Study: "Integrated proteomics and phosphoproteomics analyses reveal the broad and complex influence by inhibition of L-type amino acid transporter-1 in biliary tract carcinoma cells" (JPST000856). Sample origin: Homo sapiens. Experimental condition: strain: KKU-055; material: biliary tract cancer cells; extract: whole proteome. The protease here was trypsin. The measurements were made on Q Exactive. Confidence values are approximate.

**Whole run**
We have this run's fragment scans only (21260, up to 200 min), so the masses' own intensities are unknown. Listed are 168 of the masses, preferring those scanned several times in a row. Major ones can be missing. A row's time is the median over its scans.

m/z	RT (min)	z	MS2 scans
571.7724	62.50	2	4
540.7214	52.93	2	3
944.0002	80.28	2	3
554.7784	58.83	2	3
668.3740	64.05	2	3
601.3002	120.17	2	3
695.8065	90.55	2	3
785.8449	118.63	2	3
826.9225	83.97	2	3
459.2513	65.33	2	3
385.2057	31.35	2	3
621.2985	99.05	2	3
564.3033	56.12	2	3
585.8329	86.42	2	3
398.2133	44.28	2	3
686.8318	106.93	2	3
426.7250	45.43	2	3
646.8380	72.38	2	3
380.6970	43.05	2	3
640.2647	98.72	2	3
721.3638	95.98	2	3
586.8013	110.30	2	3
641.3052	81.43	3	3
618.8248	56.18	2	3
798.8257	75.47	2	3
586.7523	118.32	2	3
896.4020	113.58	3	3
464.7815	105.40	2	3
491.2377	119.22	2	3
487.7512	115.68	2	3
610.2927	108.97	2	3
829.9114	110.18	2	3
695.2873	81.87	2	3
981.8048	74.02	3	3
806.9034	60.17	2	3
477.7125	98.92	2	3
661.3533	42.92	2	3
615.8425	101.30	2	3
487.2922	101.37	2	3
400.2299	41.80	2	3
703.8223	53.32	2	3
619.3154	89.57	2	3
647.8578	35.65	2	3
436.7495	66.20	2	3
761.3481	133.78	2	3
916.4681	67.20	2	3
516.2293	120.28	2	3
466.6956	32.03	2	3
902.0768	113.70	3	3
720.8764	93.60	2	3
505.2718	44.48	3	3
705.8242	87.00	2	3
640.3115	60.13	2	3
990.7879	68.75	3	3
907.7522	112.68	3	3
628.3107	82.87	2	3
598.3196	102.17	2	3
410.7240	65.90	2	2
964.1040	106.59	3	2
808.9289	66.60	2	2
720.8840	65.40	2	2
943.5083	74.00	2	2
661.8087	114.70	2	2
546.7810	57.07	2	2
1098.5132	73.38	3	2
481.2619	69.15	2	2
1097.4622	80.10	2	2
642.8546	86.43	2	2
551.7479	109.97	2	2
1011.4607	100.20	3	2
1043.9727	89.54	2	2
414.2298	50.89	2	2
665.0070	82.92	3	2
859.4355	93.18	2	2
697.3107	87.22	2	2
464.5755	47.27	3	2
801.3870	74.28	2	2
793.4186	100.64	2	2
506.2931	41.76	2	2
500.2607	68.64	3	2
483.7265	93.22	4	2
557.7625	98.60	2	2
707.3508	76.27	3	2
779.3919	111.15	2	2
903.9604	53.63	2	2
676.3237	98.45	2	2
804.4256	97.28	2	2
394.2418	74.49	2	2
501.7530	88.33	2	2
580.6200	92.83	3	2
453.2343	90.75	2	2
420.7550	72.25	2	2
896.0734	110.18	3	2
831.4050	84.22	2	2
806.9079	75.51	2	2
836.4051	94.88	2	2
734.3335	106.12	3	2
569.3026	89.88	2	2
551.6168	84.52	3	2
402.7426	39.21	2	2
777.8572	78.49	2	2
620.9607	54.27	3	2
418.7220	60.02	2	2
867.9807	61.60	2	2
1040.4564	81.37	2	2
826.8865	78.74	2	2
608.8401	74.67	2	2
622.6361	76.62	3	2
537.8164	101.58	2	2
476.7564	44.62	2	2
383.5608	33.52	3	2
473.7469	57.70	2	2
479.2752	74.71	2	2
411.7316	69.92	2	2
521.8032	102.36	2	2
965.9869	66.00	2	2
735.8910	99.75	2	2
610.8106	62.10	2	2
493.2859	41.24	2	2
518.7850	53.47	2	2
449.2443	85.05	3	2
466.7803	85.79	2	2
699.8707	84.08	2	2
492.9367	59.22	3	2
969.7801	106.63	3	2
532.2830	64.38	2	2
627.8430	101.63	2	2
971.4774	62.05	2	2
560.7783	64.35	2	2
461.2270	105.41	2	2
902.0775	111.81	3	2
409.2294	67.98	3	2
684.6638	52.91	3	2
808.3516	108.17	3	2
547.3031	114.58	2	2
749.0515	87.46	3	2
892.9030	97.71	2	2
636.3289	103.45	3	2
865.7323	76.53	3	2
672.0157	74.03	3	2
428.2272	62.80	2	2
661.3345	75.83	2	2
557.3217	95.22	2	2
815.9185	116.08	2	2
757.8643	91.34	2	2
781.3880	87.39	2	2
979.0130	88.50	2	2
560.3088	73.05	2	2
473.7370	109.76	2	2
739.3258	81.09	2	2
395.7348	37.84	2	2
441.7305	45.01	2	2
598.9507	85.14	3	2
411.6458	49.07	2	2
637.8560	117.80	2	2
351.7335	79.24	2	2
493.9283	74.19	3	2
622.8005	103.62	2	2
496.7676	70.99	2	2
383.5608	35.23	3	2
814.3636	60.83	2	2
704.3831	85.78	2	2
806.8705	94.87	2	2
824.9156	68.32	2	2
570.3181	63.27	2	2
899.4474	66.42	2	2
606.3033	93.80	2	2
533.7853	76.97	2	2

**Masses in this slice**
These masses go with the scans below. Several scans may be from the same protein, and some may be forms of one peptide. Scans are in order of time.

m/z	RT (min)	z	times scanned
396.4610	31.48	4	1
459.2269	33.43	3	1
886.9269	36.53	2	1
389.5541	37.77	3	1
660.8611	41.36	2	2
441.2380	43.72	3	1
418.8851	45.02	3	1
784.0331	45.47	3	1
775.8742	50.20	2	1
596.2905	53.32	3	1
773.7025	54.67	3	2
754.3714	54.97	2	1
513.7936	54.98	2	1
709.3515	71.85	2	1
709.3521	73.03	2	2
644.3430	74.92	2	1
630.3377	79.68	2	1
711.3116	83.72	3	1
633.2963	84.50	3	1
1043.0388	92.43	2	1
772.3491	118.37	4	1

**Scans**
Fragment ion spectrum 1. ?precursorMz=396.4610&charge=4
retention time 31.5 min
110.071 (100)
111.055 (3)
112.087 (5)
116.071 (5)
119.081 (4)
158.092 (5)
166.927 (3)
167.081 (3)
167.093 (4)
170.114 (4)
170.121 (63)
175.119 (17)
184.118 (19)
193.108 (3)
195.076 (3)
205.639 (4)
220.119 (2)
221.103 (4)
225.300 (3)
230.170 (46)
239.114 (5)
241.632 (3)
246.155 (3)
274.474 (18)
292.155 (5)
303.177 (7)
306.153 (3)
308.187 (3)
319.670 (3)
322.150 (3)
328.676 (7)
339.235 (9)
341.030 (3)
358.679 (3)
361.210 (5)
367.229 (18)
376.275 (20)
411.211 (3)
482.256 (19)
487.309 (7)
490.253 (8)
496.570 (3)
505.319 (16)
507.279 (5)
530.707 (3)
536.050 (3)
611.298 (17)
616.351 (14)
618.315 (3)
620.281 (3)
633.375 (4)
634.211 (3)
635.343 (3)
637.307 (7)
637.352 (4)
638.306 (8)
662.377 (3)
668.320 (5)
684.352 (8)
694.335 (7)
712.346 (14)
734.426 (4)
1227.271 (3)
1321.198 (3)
Marked peaks:
ion	m/z
Imm-H	110.071
intact tag	230.170
y1+	376.275
b2+	482.256
b1++	184.118
b1+	367.229
b3+	611.298
y2+	505.319
y3-NH3+	616.351
b4+	712.346
a1+	339.235
a4+	684.352
b4-H2O+	694.335
y2-H2O+	487.309
internal TH	239.114
y3+	633.375
internal TH-H2O	221.103
y4+	734.426
y3-H2O++	308.187
b2++	241.632
b3++	306.153
Likeliest peptide: (+229.16)-HDETHTQEK(+229.16)
Conf.: 0.99
From: Zinc finger protein 33A (ZNF33A, Q06730)

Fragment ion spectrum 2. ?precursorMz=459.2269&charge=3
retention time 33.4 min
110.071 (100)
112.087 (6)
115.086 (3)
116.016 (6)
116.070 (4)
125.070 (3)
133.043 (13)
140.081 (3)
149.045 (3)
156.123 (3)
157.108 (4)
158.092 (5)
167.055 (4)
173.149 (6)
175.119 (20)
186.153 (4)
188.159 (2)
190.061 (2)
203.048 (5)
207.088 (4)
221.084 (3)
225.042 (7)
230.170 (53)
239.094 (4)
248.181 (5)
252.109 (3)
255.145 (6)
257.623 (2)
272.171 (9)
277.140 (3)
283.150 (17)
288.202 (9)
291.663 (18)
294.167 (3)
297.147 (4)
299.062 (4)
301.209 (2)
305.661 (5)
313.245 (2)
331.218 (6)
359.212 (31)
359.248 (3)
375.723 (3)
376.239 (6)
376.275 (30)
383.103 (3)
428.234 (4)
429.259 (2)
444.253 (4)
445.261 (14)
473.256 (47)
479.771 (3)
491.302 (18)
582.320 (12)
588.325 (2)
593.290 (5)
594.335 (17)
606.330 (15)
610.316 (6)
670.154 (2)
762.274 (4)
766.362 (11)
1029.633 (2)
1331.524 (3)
Marked peaks:
ion	m/z
Imm-H	110.071
intact tag	230.170
b2+	473.256
b1+	359.212
y1+	376.275
y2+	491.302
y3+	606.330
a2+	445.261
Imm-C(cam)	133.043
a3+	582.320
y4+	766.362
a1+	331.218
b3+	610.316
b3++	305.661
b3-NH3+	593.290
b3-NH3++	297.147
y1-NH3+	359.248
internal NH	252.109
y3-H2O+	588.325
Likeliest peptide: (+229.16)-ENHC(+57.02)DDK(+229.16)
Conf.: 0.99
From: Rab proteins geranylgeranyltransferase component A 1 (CHM, P24386)

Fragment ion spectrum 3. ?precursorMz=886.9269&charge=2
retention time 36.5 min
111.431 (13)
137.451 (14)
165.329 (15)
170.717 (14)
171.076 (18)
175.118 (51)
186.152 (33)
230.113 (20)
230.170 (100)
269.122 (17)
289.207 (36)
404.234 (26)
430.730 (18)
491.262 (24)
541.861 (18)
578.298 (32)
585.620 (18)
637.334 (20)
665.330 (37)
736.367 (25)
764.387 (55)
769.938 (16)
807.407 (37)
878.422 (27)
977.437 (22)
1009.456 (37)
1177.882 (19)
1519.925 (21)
Marked peaks:
ion	m/z
intact tag	230.170
y7+	764.387
y1+	175.118
b5+	665.330
b7+	807.407
b9+	1009.456
a1+	289.207
b4+	578.298
precursor-NH3++	878.422
b2+	404.234
b6+	736.367
b3+	491.262
internal TQ	230.113
a5+	637.334
Likeliest peptide: (+229.16)-SSSSSAASDTATSTQR
Conf.: 0.99
From: RNA-binding protein 15 (RBM15, Q96T37)

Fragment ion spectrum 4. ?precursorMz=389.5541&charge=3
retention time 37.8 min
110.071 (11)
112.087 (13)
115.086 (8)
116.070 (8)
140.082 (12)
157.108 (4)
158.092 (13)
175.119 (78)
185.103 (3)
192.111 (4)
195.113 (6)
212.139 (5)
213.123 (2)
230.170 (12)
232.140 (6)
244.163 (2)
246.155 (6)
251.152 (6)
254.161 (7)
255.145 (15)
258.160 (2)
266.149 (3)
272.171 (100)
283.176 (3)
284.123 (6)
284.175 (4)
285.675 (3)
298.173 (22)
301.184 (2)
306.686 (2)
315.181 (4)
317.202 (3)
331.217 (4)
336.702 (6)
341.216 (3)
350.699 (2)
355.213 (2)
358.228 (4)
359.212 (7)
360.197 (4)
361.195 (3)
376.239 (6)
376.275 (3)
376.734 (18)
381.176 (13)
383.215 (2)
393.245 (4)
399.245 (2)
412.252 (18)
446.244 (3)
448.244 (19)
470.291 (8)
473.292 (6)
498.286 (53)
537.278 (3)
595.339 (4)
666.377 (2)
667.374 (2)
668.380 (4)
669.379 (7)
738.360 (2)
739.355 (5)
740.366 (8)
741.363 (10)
Marked peaks:
ion	m/z
y2+	272.171
y1+	175.119
b2-NH3+	498.286
b3-NH3++	298.173
b6++	448.244
y2-NH3+	255.145
y1-NH3+	158.092
Imm-R-NH3	112.087
internal PPAD	381.176
intact tag	230.170
y2-H2O+	254.161
b1+	359.212
internal PP	195.113
internal PAD	284.123
b3-NH3+	595.339
y1-H2O+	157.108
a1+	331.217
internal PPA	266.149
y5-H2O+	537.278
b4++	355.213
b3++	306.686
b2++	258.160
Likeliest peptide: (+229.16)-ERPPADPR
Conf.: 0.98
From: Lipolysis-stimulated lipoprotein receptor (LSR, Q86X29)

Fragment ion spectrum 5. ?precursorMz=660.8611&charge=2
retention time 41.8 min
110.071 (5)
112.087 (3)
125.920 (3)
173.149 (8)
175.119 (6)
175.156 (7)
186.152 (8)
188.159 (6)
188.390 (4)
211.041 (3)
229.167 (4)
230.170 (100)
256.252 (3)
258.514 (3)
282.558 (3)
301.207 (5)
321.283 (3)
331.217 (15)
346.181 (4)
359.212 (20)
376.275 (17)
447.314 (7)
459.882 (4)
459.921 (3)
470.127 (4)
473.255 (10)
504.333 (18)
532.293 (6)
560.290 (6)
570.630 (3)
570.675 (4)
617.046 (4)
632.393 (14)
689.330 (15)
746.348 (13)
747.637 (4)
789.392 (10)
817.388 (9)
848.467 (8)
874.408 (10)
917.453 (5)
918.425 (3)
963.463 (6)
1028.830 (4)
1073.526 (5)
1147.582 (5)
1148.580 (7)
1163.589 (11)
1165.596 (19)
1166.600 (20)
Marked peaks:
ion	m/z
intact tag	230.170
b1+	359.212
y3+	504.333
y1+	376.275
a1+	331.217
b4+	689.330
y5+	632.393
b5+	746.348
b2+	473.255
b7+	874.408
a6+	789.392
b6+	817.388
y7+	848.467
y2+	447.314
a3+	532.293
b3+	560.290
Likeliest peptide: (+229.16)-ENSEGAGAK(+229.16)
Conf.: 0.99
From: Prefoldin subunit 2 (PFDN2, Q9UHV9)

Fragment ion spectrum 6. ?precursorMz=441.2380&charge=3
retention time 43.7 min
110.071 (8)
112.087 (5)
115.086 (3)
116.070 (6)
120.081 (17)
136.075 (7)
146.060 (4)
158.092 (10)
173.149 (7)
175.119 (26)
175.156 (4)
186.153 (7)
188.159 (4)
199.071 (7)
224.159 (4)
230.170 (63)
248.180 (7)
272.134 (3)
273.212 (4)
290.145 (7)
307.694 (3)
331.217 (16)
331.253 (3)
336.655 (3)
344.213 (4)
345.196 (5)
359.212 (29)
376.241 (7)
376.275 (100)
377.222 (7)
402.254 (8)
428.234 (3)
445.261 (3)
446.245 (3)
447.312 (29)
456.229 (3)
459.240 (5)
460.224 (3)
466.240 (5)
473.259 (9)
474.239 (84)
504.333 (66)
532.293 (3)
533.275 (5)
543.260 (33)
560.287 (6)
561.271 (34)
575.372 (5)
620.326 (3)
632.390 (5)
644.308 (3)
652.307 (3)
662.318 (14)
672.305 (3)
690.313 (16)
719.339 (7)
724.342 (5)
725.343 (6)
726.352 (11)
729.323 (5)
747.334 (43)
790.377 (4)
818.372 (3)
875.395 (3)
Relative to scan 5, the neutral mass is about 0.98 Da heavier. Shared peaks include scan 5's b1+, y1+, y2+, y3+ and y5+. Moved by the same mass: scan 5's b2+ to 474.239, b3+ to 561.271, b4+ to 690.313, b5+ to 747.334, b6+ to 818.372.
Marked peaks:
ion	m/z
y1+	376.275
b2+	474.239
y3+	504.333
intact tag	230.170
b5+	747.334
b3+	561.271
b3-H2O+	543.260
b1+	359.212
y2+	447.312
b4+	690.313
a1+	331.217
a4+	662.318
a5+	719.339
a3+	533.275
y5+	632.390
b5-H2O+	729.323
y4+	575.372
a6+	790.377
y2++	224.159
a2+	446.245
b4-H2O+	672.305
b6+	818.372
b2-H2O+	456.229
b7+	875.395
Likeliest peptide: (+229.16)-EN(+0.98)SEGAGAK(+229.16)
Conf.: 0.99
From: Prefoldin subunit 2 (PFDN2, Q9UHV9)

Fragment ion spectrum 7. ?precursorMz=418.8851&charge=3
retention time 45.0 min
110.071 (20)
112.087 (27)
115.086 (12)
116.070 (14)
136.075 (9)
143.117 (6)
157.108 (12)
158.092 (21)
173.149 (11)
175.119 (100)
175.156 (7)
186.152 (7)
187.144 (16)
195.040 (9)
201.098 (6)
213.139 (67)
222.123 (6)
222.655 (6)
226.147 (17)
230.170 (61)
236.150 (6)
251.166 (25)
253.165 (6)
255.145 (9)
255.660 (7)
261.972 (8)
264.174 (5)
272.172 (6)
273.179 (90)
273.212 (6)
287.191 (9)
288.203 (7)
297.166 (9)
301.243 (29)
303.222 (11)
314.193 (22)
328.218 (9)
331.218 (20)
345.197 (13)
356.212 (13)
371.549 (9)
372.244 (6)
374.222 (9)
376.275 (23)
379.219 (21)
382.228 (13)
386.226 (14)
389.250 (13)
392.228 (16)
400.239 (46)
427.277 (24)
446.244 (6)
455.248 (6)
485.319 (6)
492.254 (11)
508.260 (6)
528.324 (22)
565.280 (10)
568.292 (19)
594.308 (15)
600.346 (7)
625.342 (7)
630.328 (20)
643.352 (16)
Marked peaks:
ion	m/z
y1+	175.119
y4++	273.179
intact tag	230.170
b2-H3PO4+	400.239
Imm-R-NH3	112.087
y3-NH3+	427.277
y2-NH3+	314.193
y4-NH3+	528.324
y6++	379.219
y1-NH3+	158.092
b1+	331.218
y5-NH3+	643.352
precursor-H3PO4+++	386.226
y1-H2O+	157.108
a1+	303.222
y3++	222.655
y4-H2O++	264.174
Likeliest peptide: (+229.16)-TS(+79.97)PDTLRR
Conf.: 0.80
Alternatives: (+229.16)-T(+79.97)SPDTLRR 0.15
The doubt is over which residue is modified.
From: Serine/arginine-rich splicing factor 2 (SRSF2, Q01130)

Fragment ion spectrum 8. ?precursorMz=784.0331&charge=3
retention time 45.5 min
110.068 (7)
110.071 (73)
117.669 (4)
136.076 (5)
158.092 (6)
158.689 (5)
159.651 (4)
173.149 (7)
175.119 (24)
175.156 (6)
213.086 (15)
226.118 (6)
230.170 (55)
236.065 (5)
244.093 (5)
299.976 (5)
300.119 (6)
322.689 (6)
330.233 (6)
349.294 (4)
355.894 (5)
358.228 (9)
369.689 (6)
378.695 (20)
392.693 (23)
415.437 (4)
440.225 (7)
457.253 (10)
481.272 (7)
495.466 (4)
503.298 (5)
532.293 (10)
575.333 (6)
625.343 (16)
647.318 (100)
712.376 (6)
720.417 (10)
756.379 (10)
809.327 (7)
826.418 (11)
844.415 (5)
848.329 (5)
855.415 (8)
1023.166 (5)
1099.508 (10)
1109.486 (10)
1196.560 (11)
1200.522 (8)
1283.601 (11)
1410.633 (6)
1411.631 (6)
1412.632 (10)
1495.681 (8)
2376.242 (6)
Marked peaks:
ion	m/z
b5+	647.318
Imm-H	110.071
intact tag	230.170
y1+	175.119
b6++	392.693
y6+	625.343
internal PD	213.086
y13+	1283.601
y12+	1196.560
y8+	826.418
y4+	457.253
y11+	1099.508
b4+	532.293
b7+	855.415
y15+	1495.681
y4-NH3+	440.225
internal PQ	226.118
internal PDS	300.119
y7+	712.376
y1-NH3+	158.092
internal EN	244.093
Likeliest peptide: (+229.16)-TSGGDHAPDSPSGENSPAPQGR
Conf.: 0.99
From: Structure-specific endonuclease subunit MUS81 (MUS81, Q96NY9)

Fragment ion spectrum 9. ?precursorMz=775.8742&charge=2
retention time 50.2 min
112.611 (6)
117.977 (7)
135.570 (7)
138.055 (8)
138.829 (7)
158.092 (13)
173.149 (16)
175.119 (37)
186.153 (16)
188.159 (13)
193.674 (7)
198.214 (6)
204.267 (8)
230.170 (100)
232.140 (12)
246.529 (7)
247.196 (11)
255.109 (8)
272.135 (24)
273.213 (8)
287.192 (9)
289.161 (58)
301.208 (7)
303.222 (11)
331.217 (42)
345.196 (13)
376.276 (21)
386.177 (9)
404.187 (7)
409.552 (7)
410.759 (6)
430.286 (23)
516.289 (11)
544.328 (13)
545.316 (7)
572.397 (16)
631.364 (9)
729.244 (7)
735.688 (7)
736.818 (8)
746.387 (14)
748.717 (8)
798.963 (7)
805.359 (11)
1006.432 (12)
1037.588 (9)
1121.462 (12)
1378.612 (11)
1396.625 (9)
Marked peaks:
ion	m/z
intact tag	230.170
y2+	289.161
b1+	331.217
y1+	175.119
y2-NH3+	272.135
b2+	430.286
b5+	746.387
b3+	544.328
y1-NH3+	158.092
y9+	1121.462
y6+	805.359
y4+	516.289
a1+	303.222
y3-NH3+	386.177
b4+	631.364
Likeliest peptide: (+229.16)-TVNSN(+0.98)C(+57.02)EINNR
Conf.: 0.90
Alternatives: (+229.16)-TVN(+0.98)SNC(+57.02)EINNR 0.05
The doubt is over which residue is modified.
From: Pericentriolar material 1 protein (PCM1, Q15154)

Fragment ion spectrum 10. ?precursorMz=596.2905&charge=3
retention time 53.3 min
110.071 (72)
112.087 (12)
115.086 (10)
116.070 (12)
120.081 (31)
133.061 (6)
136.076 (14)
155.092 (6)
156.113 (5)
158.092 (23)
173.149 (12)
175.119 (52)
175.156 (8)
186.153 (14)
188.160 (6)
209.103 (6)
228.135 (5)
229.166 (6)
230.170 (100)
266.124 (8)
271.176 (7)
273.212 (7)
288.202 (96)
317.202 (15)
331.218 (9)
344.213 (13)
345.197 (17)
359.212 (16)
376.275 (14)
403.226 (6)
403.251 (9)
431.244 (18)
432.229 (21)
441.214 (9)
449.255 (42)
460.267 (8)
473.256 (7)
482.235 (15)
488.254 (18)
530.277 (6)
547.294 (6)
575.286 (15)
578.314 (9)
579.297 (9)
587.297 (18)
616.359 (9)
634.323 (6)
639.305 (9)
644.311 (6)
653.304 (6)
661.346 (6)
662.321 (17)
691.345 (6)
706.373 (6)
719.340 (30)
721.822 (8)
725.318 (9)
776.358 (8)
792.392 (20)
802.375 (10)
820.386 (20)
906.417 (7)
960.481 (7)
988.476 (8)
Marked peaks:
ion	m/z
intact tag	230.170
y2+	288.202
Imm-H	110.071
y1+	175.119
b5+	719.340
y1-NH3+	158.092
a6+	792.392
b6+	820.386
b2+	488.254
b4+	662.321
b1+	359.212
b3+	575.286
Imm-R-NH3	112.087
b6-H2O+	802.375
a1+	331.218
b8+	988.476
internal HQ	266.124
y2-NH3+	271.176
a8+	960.481
b4-H2O+	644.311
a3+	547.294
internal AH	209.103
a5+	691.345
a4+	634.323
y3+	403.226
Likeliest peptide: (+229.16)-EESSGTPAHQMN(+0.98)LR
Conf.: 0.98
From: Fermitin family homolog 2 (FERMT2, Q96AC1)

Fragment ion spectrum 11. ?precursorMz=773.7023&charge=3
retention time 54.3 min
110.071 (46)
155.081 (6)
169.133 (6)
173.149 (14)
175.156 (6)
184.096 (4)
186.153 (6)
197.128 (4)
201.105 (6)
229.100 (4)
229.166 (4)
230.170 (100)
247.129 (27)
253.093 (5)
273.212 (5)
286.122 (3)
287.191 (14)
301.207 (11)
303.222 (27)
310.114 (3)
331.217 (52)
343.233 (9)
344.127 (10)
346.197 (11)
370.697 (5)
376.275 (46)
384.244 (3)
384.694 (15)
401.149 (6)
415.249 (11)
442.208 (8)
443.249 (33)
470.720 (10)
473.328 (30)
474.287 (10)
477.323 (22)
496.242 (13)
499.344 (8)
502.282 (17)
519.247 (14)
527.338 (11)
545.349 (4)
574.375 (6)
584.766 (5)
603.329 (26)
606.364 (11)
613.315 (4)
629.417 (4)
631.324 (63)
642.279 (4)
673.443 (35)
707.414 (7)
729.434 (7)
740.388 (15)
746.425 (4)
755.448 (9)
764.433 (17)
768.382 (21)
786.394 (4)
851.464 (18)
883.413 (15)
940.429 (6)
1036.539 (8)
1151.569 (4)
Marked peaks:
ion	m/z
intact tag	230.170
b4+	631.324
y1+	376.275
Imm-H	110.071
a4+	603.329
y2+	477.323
b5+	768.382
y6+	851.464
y5+	764.433
b3+	502.282
a5+	740.388
b6+	883.413
b5++	384.694
b8++	519.247
b2+	415.249
b1+	301.207
y3+	606.364
internal PMD	344.127
a3+	474.287
b7++	470.720
y8+	1036.539
b6++	442.208
y4+	707.414
internal PM-CO	201.105
internal GP	155.081
internal N(+0.98)GPM	401.149
b7+	940.429
a1+	273.212
internal HN(+0.98)	253.093
b9++	584.766
internal PM	229.100
b10++	642.279
b4-H2O+	613.315
y9+	1151.569
y5-H2O+	746.425
internal GPM	286.122
internal HN(+0.98)G	310.114
Likeliest peptide: (+229.16)-ANSEHN(+0.98)GPMDGQSGTETK(+229.16)
Conf.: 0.99
From: Heat shock 70 kDa protein 4L (HSPA4L, O95757)

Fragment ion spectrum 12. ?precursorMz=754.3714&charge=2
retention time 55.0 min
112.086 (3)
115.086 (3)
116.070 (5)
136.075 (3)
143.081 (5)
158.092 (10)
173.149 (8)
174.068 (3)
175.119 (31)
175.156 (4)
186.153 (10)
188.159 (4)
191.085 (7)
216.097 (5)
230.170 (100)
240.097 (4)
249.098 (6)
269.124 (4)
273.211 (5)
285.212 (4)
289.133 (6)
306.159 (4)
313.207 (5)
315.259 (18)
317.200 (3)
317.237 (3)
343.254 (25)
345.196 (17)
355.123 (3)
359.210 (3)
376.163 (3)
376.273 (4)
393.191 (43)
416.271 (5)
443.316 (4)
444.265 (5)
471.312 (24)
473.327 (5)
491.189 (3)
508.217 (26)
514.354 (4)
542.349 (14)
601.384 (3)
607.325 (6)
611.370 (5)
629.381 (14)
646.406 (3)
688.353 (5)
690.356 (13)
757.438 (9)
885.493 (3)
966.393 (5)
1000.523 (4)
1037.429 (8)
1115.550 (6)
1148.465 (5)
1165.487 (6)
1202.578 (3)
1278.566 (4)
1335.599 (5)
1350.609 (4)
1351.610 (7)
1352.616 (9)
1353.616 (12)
Marked peaks:
ion	m/z
intact tag	230.170
y3+	393.191
y1+	175.119
y4+	508.217
b1+	343.254
b2+	471.312
a1+	315.259
b3+	542.349
b4+	629.381
y1-NH3+	158.092
b5+	757.438
y9+	1037.429
y10+	1165.487
y2-NH3+	289.133
b8+	1115.550
b4-H2O+	611.370
y8+	966.393
y10-NH3+	1148.465
internal SQ	216.097
b7+	1000.523
a3+	514.354
y2+	306.159
a2+	443.316
Imm-R-NH3	112.086
b9+	1202.578
y4-NH3+	491.189
a4+	601.384
b6+	885.493
Likeliest peptide: (+229.16)-IQASQQDDSMR
Conf.: 0.99
From: Lipolysis-stimulated lipoprotein receptor (LSR, Q86X29)

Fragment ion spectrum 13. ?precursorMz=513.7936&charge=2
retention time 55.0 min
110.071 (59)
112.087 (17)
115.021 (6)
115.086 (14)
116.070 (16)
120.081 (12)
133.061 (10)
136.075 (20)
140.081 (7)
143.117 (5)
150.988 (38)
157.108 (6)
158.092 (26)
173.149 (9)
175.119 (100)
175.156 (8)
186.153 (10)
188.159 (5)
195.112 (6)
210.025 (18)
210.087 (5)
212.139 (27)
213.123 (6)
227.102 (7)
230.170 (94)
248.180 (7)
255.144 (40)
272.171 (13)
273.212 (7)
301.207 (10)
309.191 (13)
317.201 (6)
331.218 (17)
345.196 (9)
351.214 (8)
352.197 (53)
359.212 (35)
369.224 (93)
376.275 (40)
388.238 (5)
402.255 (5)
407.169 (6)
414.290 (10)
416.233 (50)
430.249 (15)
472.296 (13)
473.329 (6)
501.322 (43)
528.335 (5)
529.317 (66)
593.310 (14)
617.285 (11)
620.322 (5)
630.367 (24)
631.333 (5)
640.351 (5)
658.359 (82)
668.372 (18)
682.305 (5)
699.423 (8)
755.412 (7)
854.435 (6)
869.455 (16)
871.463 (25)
Marked peaks:
ion	m/z
y1+	175.119
intact tag	230.170
y3+	369.224
b4+	658.359
b3+	529.317
y3-NH3+	352.197
b2+	416.233
a3+	501.322
y2-NH3+	255.144
b1+	359.212
y1-NH3+	158.092
a4+	630.367
y6+	668.372
a1+	331.218
Imm-R-NH3	112.087
y2+	272.171
y3-H2O+	351.214
b5+	755.412
internal EP	227.102
y1-H2O+	157.108
internal PP	195.112
a2+	388.238
b4-H2O+	640.351
Likeliest peptide: (+229.16)-EGIEPPR
Conf.: 0.99
From: mRNA (2'-O-methyladenosine-N(6)-)-methyltransferase (PCIF1, Q9H4Z3)

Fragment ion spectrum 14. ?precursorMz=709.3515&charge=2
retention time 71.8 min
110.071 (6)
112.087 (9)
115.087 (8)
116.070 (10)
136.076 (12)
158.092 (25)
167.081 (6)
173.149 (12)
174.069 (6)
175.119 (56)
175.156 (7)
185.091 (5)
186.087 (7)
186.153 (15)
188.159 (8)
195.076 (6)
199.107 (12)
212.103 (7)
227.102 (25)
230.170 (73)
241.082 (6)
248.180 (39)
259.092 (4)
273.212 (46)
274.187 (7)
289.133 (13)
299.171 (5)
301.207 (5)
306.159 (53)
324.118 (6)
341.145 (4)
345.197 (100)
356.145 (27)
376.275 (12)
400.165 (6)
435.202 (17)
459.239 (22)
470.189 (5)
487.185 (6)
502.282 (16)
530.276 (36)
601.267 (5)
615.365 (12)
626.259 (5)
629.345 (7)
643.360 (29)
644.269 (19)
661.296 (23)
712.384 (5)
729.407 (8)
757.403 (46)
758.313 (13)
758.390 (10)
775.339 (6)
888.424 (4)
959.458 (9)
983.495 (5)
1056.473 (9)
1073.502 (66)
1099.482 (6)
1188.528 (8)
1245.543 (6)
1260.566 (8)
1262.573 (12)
Marked peaks:
ion	m/z
b1+	345.197
intact tag	230.170
y9+	1073.502
y1+	175.119
y2+	306.159
b5+	757.403
b3+	530.276
b4+	643.360
internal PEE	356.145
internal PE	227.102
y1-NH3+	158.092
y5+	661.296
b2+	459.239
y5-NH3+	644.269
y3+	435.202
a3+	502.282
y6-NH3+	758.313
y2-NH3+	289.133
a4+	615.365
internal PE-CO	199.107
y9-NH3+	1056.473
y8+	959.458
Imm-R-NH3	112.087
a5+	729.407
internal NA	186.087
internal NP	212.103
y6+	775.339
internal PEEM	487.185
internal EE-H2O	241.082
internal NAL	299.171
internal NPEE	470.189
b7+	983.495
y7+	888.424
internal NPE	341.145
internal EE	259.092
Likeliest peptide: (+229.16)-N(+0.98)NALNPEEMR
Conf.: 0.99
From: Importin subunit alpha-7 (KPNA6, O60684)

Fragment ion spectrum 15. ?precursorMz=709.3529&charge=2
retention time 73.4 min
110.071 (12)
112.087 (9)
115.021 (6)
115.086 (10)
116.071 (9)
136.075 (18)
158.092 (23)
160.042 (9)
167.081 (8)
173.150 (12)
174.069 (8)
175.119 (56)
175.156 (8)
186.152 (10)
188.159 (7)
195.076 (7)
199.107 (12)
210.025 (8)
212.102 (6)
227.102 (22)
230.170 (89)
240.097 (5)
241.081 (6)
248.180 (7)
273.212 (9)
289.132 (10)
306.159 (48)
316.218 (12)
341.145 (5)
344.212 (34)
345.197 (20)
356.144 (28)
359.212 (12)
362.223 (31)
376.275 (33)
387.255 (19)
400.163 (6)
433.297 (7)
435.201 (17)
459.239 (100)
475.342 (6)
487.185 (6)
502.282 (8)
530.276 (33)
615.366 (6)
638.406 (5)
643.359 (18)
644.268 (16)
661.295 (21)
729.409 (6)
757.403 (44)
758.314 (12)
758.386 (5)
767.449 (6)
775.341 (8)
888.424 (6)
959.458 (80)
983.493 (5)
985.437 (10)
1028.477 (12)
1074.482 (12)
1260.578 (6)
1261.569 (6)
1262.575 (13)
The same precursor as scan 14, but 2 min later. A modification may sit on another residue here, which would move the fragments between the two sites. The peaks in common include scan 14's b7+, y1+, y2+, y3+, y5+, y6+, y7+ and y8+.
Marked peaks:
ion	m/z
b2+	459.239
intact tag	230.170
y8+	959.458
y1+	175.119
y2+	306.159
b5+	757.403
b1+	344.212
b3+	530.276
internal PEE	356.144
y1-NH3+	158.092
internal PE	227.102
y5+	661.295
b4+	643.359
y3+	435.201
y5-NH3+	644.268
internal PE-CO	199.107
y9+	1074.482
y6-NH3+	758.314
a1+	316.218
y2-NH3+	289.132
Imm-R-NH3	112.087
y6+	775.341
a3+	502.282
a4+	615.366
internal NP	212.102
a5+	729.409
internal PEEM	487.185
y7+	888.424
b7+	983.493
internal NPE	341.145
Likeliest peptide: (+229.16)-NN(+0.98)ALNPEEMR
Conf.: 0.98
From: Importin subunit alpha-7 (KPNA6, O60684)

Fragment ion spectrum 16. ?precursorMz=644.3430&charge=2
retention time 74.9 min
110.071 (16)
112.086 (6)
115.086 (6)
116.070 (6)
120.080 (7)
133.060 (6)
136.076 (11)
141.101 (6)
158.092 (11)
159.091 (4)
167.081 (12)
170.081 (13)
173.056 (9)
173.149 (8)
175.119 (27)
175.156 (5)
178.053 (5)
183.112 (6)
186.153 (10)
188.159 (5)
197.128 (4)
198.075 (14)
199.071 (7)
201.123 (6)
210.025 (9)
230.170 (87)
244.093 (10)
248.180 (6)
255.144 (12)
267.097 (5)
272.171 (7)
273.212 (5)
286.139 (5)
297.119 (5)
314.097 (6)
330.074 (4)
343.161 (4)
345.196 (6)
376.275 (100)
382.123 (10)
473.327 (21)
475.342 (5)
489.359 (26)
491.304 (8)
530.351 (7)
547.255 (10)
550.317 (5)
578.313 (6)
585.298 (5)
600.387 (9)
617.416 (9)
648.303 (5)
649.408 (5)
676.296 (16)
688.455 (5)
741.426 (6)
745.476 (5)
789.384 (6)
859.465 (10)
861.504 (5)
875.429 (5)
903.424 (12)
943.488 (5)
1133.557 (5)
Marked peaks:
ion	m/z
intact tag	230.170
y1+	175.119
b4+	676.296
y2-NH3+	255.144
b6+	903.424
y1-NH3+	158.092
b3+	547.255
y2+	272.171
b5+	789.384
Imm-R-NH3	112.086
b1+	345.196
y6+	741.426
a4+	648.303
y8+	943.488
a6+	875.429
Likeliest peptide: (+229.16)-N(+0.98)SDEINIPR
Conf.: 0.99
From: Fanconi anemia group D2 protein (FANCD2, Q9BXW9)

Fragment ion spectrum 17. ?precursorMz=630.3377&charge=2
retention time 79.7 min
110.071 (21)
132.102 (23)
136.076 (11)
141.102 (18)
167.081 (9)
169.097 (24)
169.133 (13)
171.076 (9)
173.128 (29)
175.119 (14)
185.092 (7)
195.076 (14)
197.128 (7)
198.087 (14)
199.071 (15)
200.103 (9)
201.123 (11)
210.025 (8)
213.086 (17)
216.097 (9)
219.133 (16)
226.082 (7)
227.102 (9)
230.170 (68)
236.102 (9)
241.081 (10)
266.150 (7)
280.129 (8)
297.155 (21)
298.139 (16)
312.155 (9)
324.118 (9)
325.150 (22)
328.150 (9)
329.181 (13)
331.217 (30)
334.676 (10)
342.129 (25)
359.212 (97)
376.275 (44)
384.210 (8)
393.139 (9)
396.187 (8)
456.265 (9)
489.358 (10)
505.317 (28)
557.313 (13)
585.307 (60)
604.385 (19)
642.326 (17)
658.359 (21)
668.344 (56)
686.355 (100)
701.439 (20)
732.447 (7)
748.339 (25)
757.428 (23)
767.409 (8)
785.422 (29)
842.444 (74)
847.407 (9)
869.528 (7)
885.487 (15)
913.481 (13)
Marked peaks:
ion	m/z
b4+	686.355
b1+	359.212
b6+	842.444
intact tag	230.170
b3+	585.307
b4-H2O+	668.344
a1+	331.217
b5+	785.422
y1+	132.102
a5+	757.428
a4+	658.359
y2+	219.133
a7+	885.487
internal QS-H2O	198.087
y3-H2O+	329.181
b7+	913.481
a3+	557.313
y2-H2O+	201.123
internal QS	216.097
b2+	456.265
internal PE	227.102
internal PET	328.150
internal AQ	200.103
b5-H2O+	767.409
Likeliest peptide: (+229.16)-EPETVGAQSI
Conf.: 0.99
From: Pericentriolar material 1 protein (PCM1, Q15154)

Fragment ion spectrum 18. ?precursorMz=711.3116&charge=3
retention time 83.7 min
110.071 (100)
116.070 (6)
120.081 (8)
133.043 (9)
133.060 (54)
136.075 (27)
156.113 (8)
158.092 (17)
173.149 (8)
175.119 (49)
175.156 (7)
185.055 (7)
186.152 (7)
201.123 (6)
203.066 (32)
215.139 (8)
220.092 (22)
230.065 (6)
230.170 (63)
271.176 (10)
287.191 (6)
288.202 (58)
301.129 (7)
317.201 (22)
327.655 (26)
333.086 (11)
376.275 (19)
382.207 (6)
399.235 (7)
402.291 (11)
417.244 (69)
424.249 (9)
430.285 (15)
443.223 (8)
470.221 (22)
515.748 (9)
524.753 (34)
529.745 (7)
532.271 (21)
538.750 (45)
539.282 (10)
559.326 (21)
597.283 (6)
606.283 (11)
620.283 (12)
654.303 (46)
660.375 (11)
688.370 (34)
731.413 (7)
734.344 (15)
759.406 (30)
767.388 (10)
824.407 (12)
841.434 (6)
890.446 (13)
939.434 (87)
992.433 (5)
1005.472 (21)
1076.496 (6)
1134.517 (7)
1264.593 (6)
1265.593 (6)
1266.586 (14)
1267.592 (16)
Marked peaks:
ion	m/z
Imm-H	110.071
b7+	939.434
intact tag	230.170
y1+	133.060
b4+	654.303
b8++	538.750
y2-NH3+	203.066
Imm-Y	136.075
b4++	327.655
b7++	470.221
y2+	220.092
b11++	734.344
b9++	620.283
b6+	824.407
internal DC(+57.02)G	333.086
b5+	767.388
b2+	424.249
Imm-C(cam)	133.043
b8-H2O++	529.745
internal HY	301.129
internal LS	201.123
b1+	287.191
b8+	1076.496
Likeliest peptide: (+229.16)-GHDDLGDHYLDC(+57.02)GDLSN
Conf.: 0.99
From: COP9 signalosome complex subunit 1 (GPS1, Q13098)

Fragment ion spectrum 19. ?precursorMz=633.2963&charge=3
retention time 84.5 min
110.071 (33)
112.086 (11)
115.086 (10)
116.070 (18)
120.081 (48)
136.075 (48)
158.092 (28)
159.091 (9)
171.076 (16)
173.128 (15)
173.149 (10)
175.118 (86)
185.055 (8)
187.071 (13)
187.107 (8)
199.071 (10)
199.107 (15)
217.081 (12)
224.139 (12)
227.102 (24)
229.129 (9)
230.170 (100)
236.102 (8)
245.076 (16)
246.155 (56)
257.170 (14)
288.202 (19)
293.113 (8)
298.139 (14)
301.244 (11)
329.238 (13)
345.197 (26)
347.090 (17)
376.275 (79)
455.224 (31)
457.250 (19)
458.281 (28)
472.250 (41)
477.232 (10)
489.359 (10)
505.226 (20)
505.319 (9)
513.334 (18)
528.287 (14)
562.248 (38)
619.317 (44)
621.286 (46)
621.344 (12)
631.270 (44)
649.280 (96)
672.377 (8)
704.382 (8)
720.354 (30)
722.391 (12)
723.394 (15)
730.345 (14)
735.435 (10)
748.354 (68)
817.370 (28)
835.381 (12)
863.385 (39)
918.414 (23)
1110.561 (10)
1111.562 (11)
Marked peaks:
ion	m/z
intact tag	230.170
b4+	649.280
y1+	175.118
b5+	748.354
y2+	246.155
Imm-F	120.081
a4+	621.286
y5+	619.317
b4-H2O+	631.270
y4+	472.250
y7+	863.385
b3+	562.248
y4-NH3+	455.224
a5+	720.354
y1-NH3+	158.092
b6-H2O+	817.370
b1+	345.197
internal PE	227.102
b7-H2O+	918.414
b2+	505.226
internal DE	245.076
internal PE-CO	199.107
internal PEA	298.139
internal DE-CO	217.081
b6+	835.381
Imm-R-NH3	112.086
a2+	477.232
y2-NH3+	229.129
internal SV	187.107
Likeliest peptide: (+229.16)-DC(+57.02)GSVSTVDEFPEAR
Conf.: 0.99
From: OTU domain-containing protein 4 (OTUD4, Q01804)

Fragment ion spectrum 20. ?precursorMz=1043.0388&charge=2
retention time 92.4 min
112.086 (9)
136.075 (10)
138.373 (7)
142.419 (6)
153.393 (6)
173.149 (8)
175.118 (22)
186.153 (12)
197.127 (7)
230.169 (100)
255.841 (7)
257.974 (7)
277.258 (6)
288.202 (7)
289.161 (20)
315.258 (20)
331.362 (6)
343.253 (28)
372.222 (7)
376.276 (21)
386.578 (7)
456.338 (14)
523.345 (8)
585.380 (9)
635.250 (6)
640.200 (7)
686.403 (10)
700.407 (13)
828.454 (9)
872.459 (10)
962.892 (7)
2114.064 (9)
Marked peaks:
ion	m/z
intact tag	230.169
b1+	343.253
y1+	175.118
y2+	289.161
a1+	315.258
b2+	456.338
b4+	700.407
b6+	872.459
Imm-R-NH3	112.086
y7+	828.454
b3+	585.380
Likeliest peptide: (+229.16)-IIEDGDGAGAETPVIENR
Conf.: 0.90
From: a variant or close relative of Pericentriolar material 1 protein (PCM1, Q15154)

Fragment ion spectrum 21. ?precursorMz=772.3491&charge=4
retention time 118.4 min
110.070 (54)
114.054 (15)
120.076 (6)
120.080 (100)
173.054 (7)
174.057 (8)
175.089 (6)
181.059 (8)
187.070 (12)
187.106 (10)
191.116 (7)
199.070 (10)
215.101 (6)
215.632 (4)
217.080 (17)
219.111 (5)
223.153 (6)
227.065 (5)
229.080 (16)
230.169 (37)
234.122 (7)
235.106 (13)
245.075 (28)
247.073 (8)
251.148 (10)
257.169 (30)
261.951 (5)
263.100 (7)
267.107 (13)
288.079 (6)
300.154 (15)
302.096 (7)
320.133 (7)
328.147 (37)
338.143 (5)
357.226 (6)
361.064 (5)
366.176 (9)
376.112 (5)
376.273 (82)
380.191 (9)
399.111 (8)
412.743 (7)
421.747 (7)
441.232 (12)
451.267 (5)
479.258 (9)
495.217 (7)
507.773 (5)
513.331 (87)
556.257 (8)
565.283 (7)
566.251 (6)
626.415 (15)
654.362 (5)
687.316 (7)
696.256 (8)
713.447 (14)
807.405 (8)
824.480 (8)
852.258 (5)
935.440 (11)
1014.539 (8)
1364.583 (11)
Marked peaks:
ion	m/z
Imm-F	120.080
y2+	513.331
y1+	376.273
Imm-H	110.070
intact tag	230.169
b3+	328.147
y2++	257.169
internal ED	245.075
internal ES	217.080
b2+	229.080
b1+	114.054
a3+	300.154
y3+	626.415
y4+	713.447
internal DF-CO	235.106
internal HE	267.107
internal GE	187.070
b4+	441.232
b8+	935.440
b13+	1364.583
internal DV-CO	187.106
internal ES-H2O	199.070
internal LH	251.148
y6++	479.258
internal DLH	366.176
internal LHE	380.191
b5+	556.257
internal MD	247.073
y7+	1014.539
y5-H2O+	824.480
internal DF	263.100
internal DLHE	495.217
internal FA-CO	191.116
internal DG	173.054
y8++	565.283
y5++	421.747
y5-H2O++	412.743
internal GED	302.096
internal HEA-H2O	320.133
y10++	687.316
internal LH-CO	223.153
internal DGD	288.079
y4++	357.226
internal DV	215.101
internal HEA	338.143
y7++	507.773
internal FA	219.111
internal ED-H2O	227.065
internal MDE	376.112
Likeliest peptide: (+42.01)-ADVLDLHEAGGEDFAMDEDGDESIHK(+229.16)
Conf.: 0.99
From: RNA-binding protein 8A (RBM8A, Q9Y5S9)

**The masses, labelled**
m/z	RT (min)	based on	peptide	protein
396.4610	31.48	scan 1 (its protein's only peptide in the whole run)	(+229.16)-HDETHTQEK(+229.16)	ZNF33A (rests on one peptide)
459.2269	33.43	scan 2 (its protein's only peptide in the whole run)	(+229.16)-ENHC(+57.02)DDK(+229.16)	CHM (rests on one peptide)
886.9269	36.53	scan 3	(+229.16)-SSSSSAASDTATSTQR	RBM15
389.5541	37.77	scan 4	(+229.16)-ERPPADPR	LSR
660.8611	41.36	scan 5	(+229.16)-ENSEGAGAK(+229.16)	PFDN2
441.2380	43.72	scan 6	(+229.16)-EN(+0.98)SEGAGAK(+229.16)	PFDN2
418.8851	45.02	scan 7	(+229.16)-TS(+79.97)PDTLRR (site uncertain)	SRSF2
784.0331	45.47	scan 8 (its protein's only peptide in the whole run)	(+229.16)-TSGGDHAPDSPSGENSPAPQGR	MUS81 (rests on one peptide)
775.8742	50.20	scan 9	(+229.16)-TVNSN(+0.98)C(+57.02)EINNR (site uncertain)	PCM1
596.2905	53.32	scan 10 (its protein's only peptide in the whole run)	(+229.16)-EESSGTPAHQMN(+0.98)LR	FERMT2 (rests on one peptide)
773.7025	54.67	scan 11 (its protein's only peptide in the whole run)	(+229.16)-ANSEHN(+0.98)GPMDGQSGTETK(+229.16)	HSPA4L (rests on one peptide)
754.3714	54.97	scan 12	(+229.16)-IQASQQDDSMR	LSR
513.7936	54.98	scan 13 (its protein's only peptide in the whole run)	(+229.16)-EGIEPPR	PCIF1 (rests on one peptide)
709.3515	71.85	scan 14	(+229.16)-N(+0.98)NALNPEEMR	KPNA6
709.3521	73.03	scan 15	(+229.16)-NN(+0.98)ALNPEEMR	KPNA6
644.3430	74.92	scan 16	(+229.16)-N(+0.98)SDEINIPR	FANCD2
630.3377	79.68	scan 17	(+229.16)-EPETVGAQSI	PCM1
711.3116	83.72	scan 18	(+229.16)-GHDDLGDHYLDC(+57.02)GDLSN	GPS1
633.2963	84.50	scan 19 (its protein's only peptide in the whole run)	(+229.16)-DC(+57.02)GSVSTVDEFPEAR	OTUD4 (rests on one peptide)
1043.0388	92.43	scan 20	(+229.16)-IIEDGDGAGAETPVIENR	a variant or close relative of PCM1
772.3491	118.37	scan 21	(+42.01)-ADVLDLHEAGGEDFAMDEDGDESIHK(+229.16)	RBM8A

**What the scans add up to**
- Scans 4 and 12: 2 peptides of Lipolysis-stimulated lipoprotein receptor (LSR, Q86X29). These scans cover residues 393-403 and 558-565 of its 649 residues.
- Scans 9, 17 and 20: 3 peptides of Pericentriolar material 1 protein (PCM1, Q15154) or of its close relatives.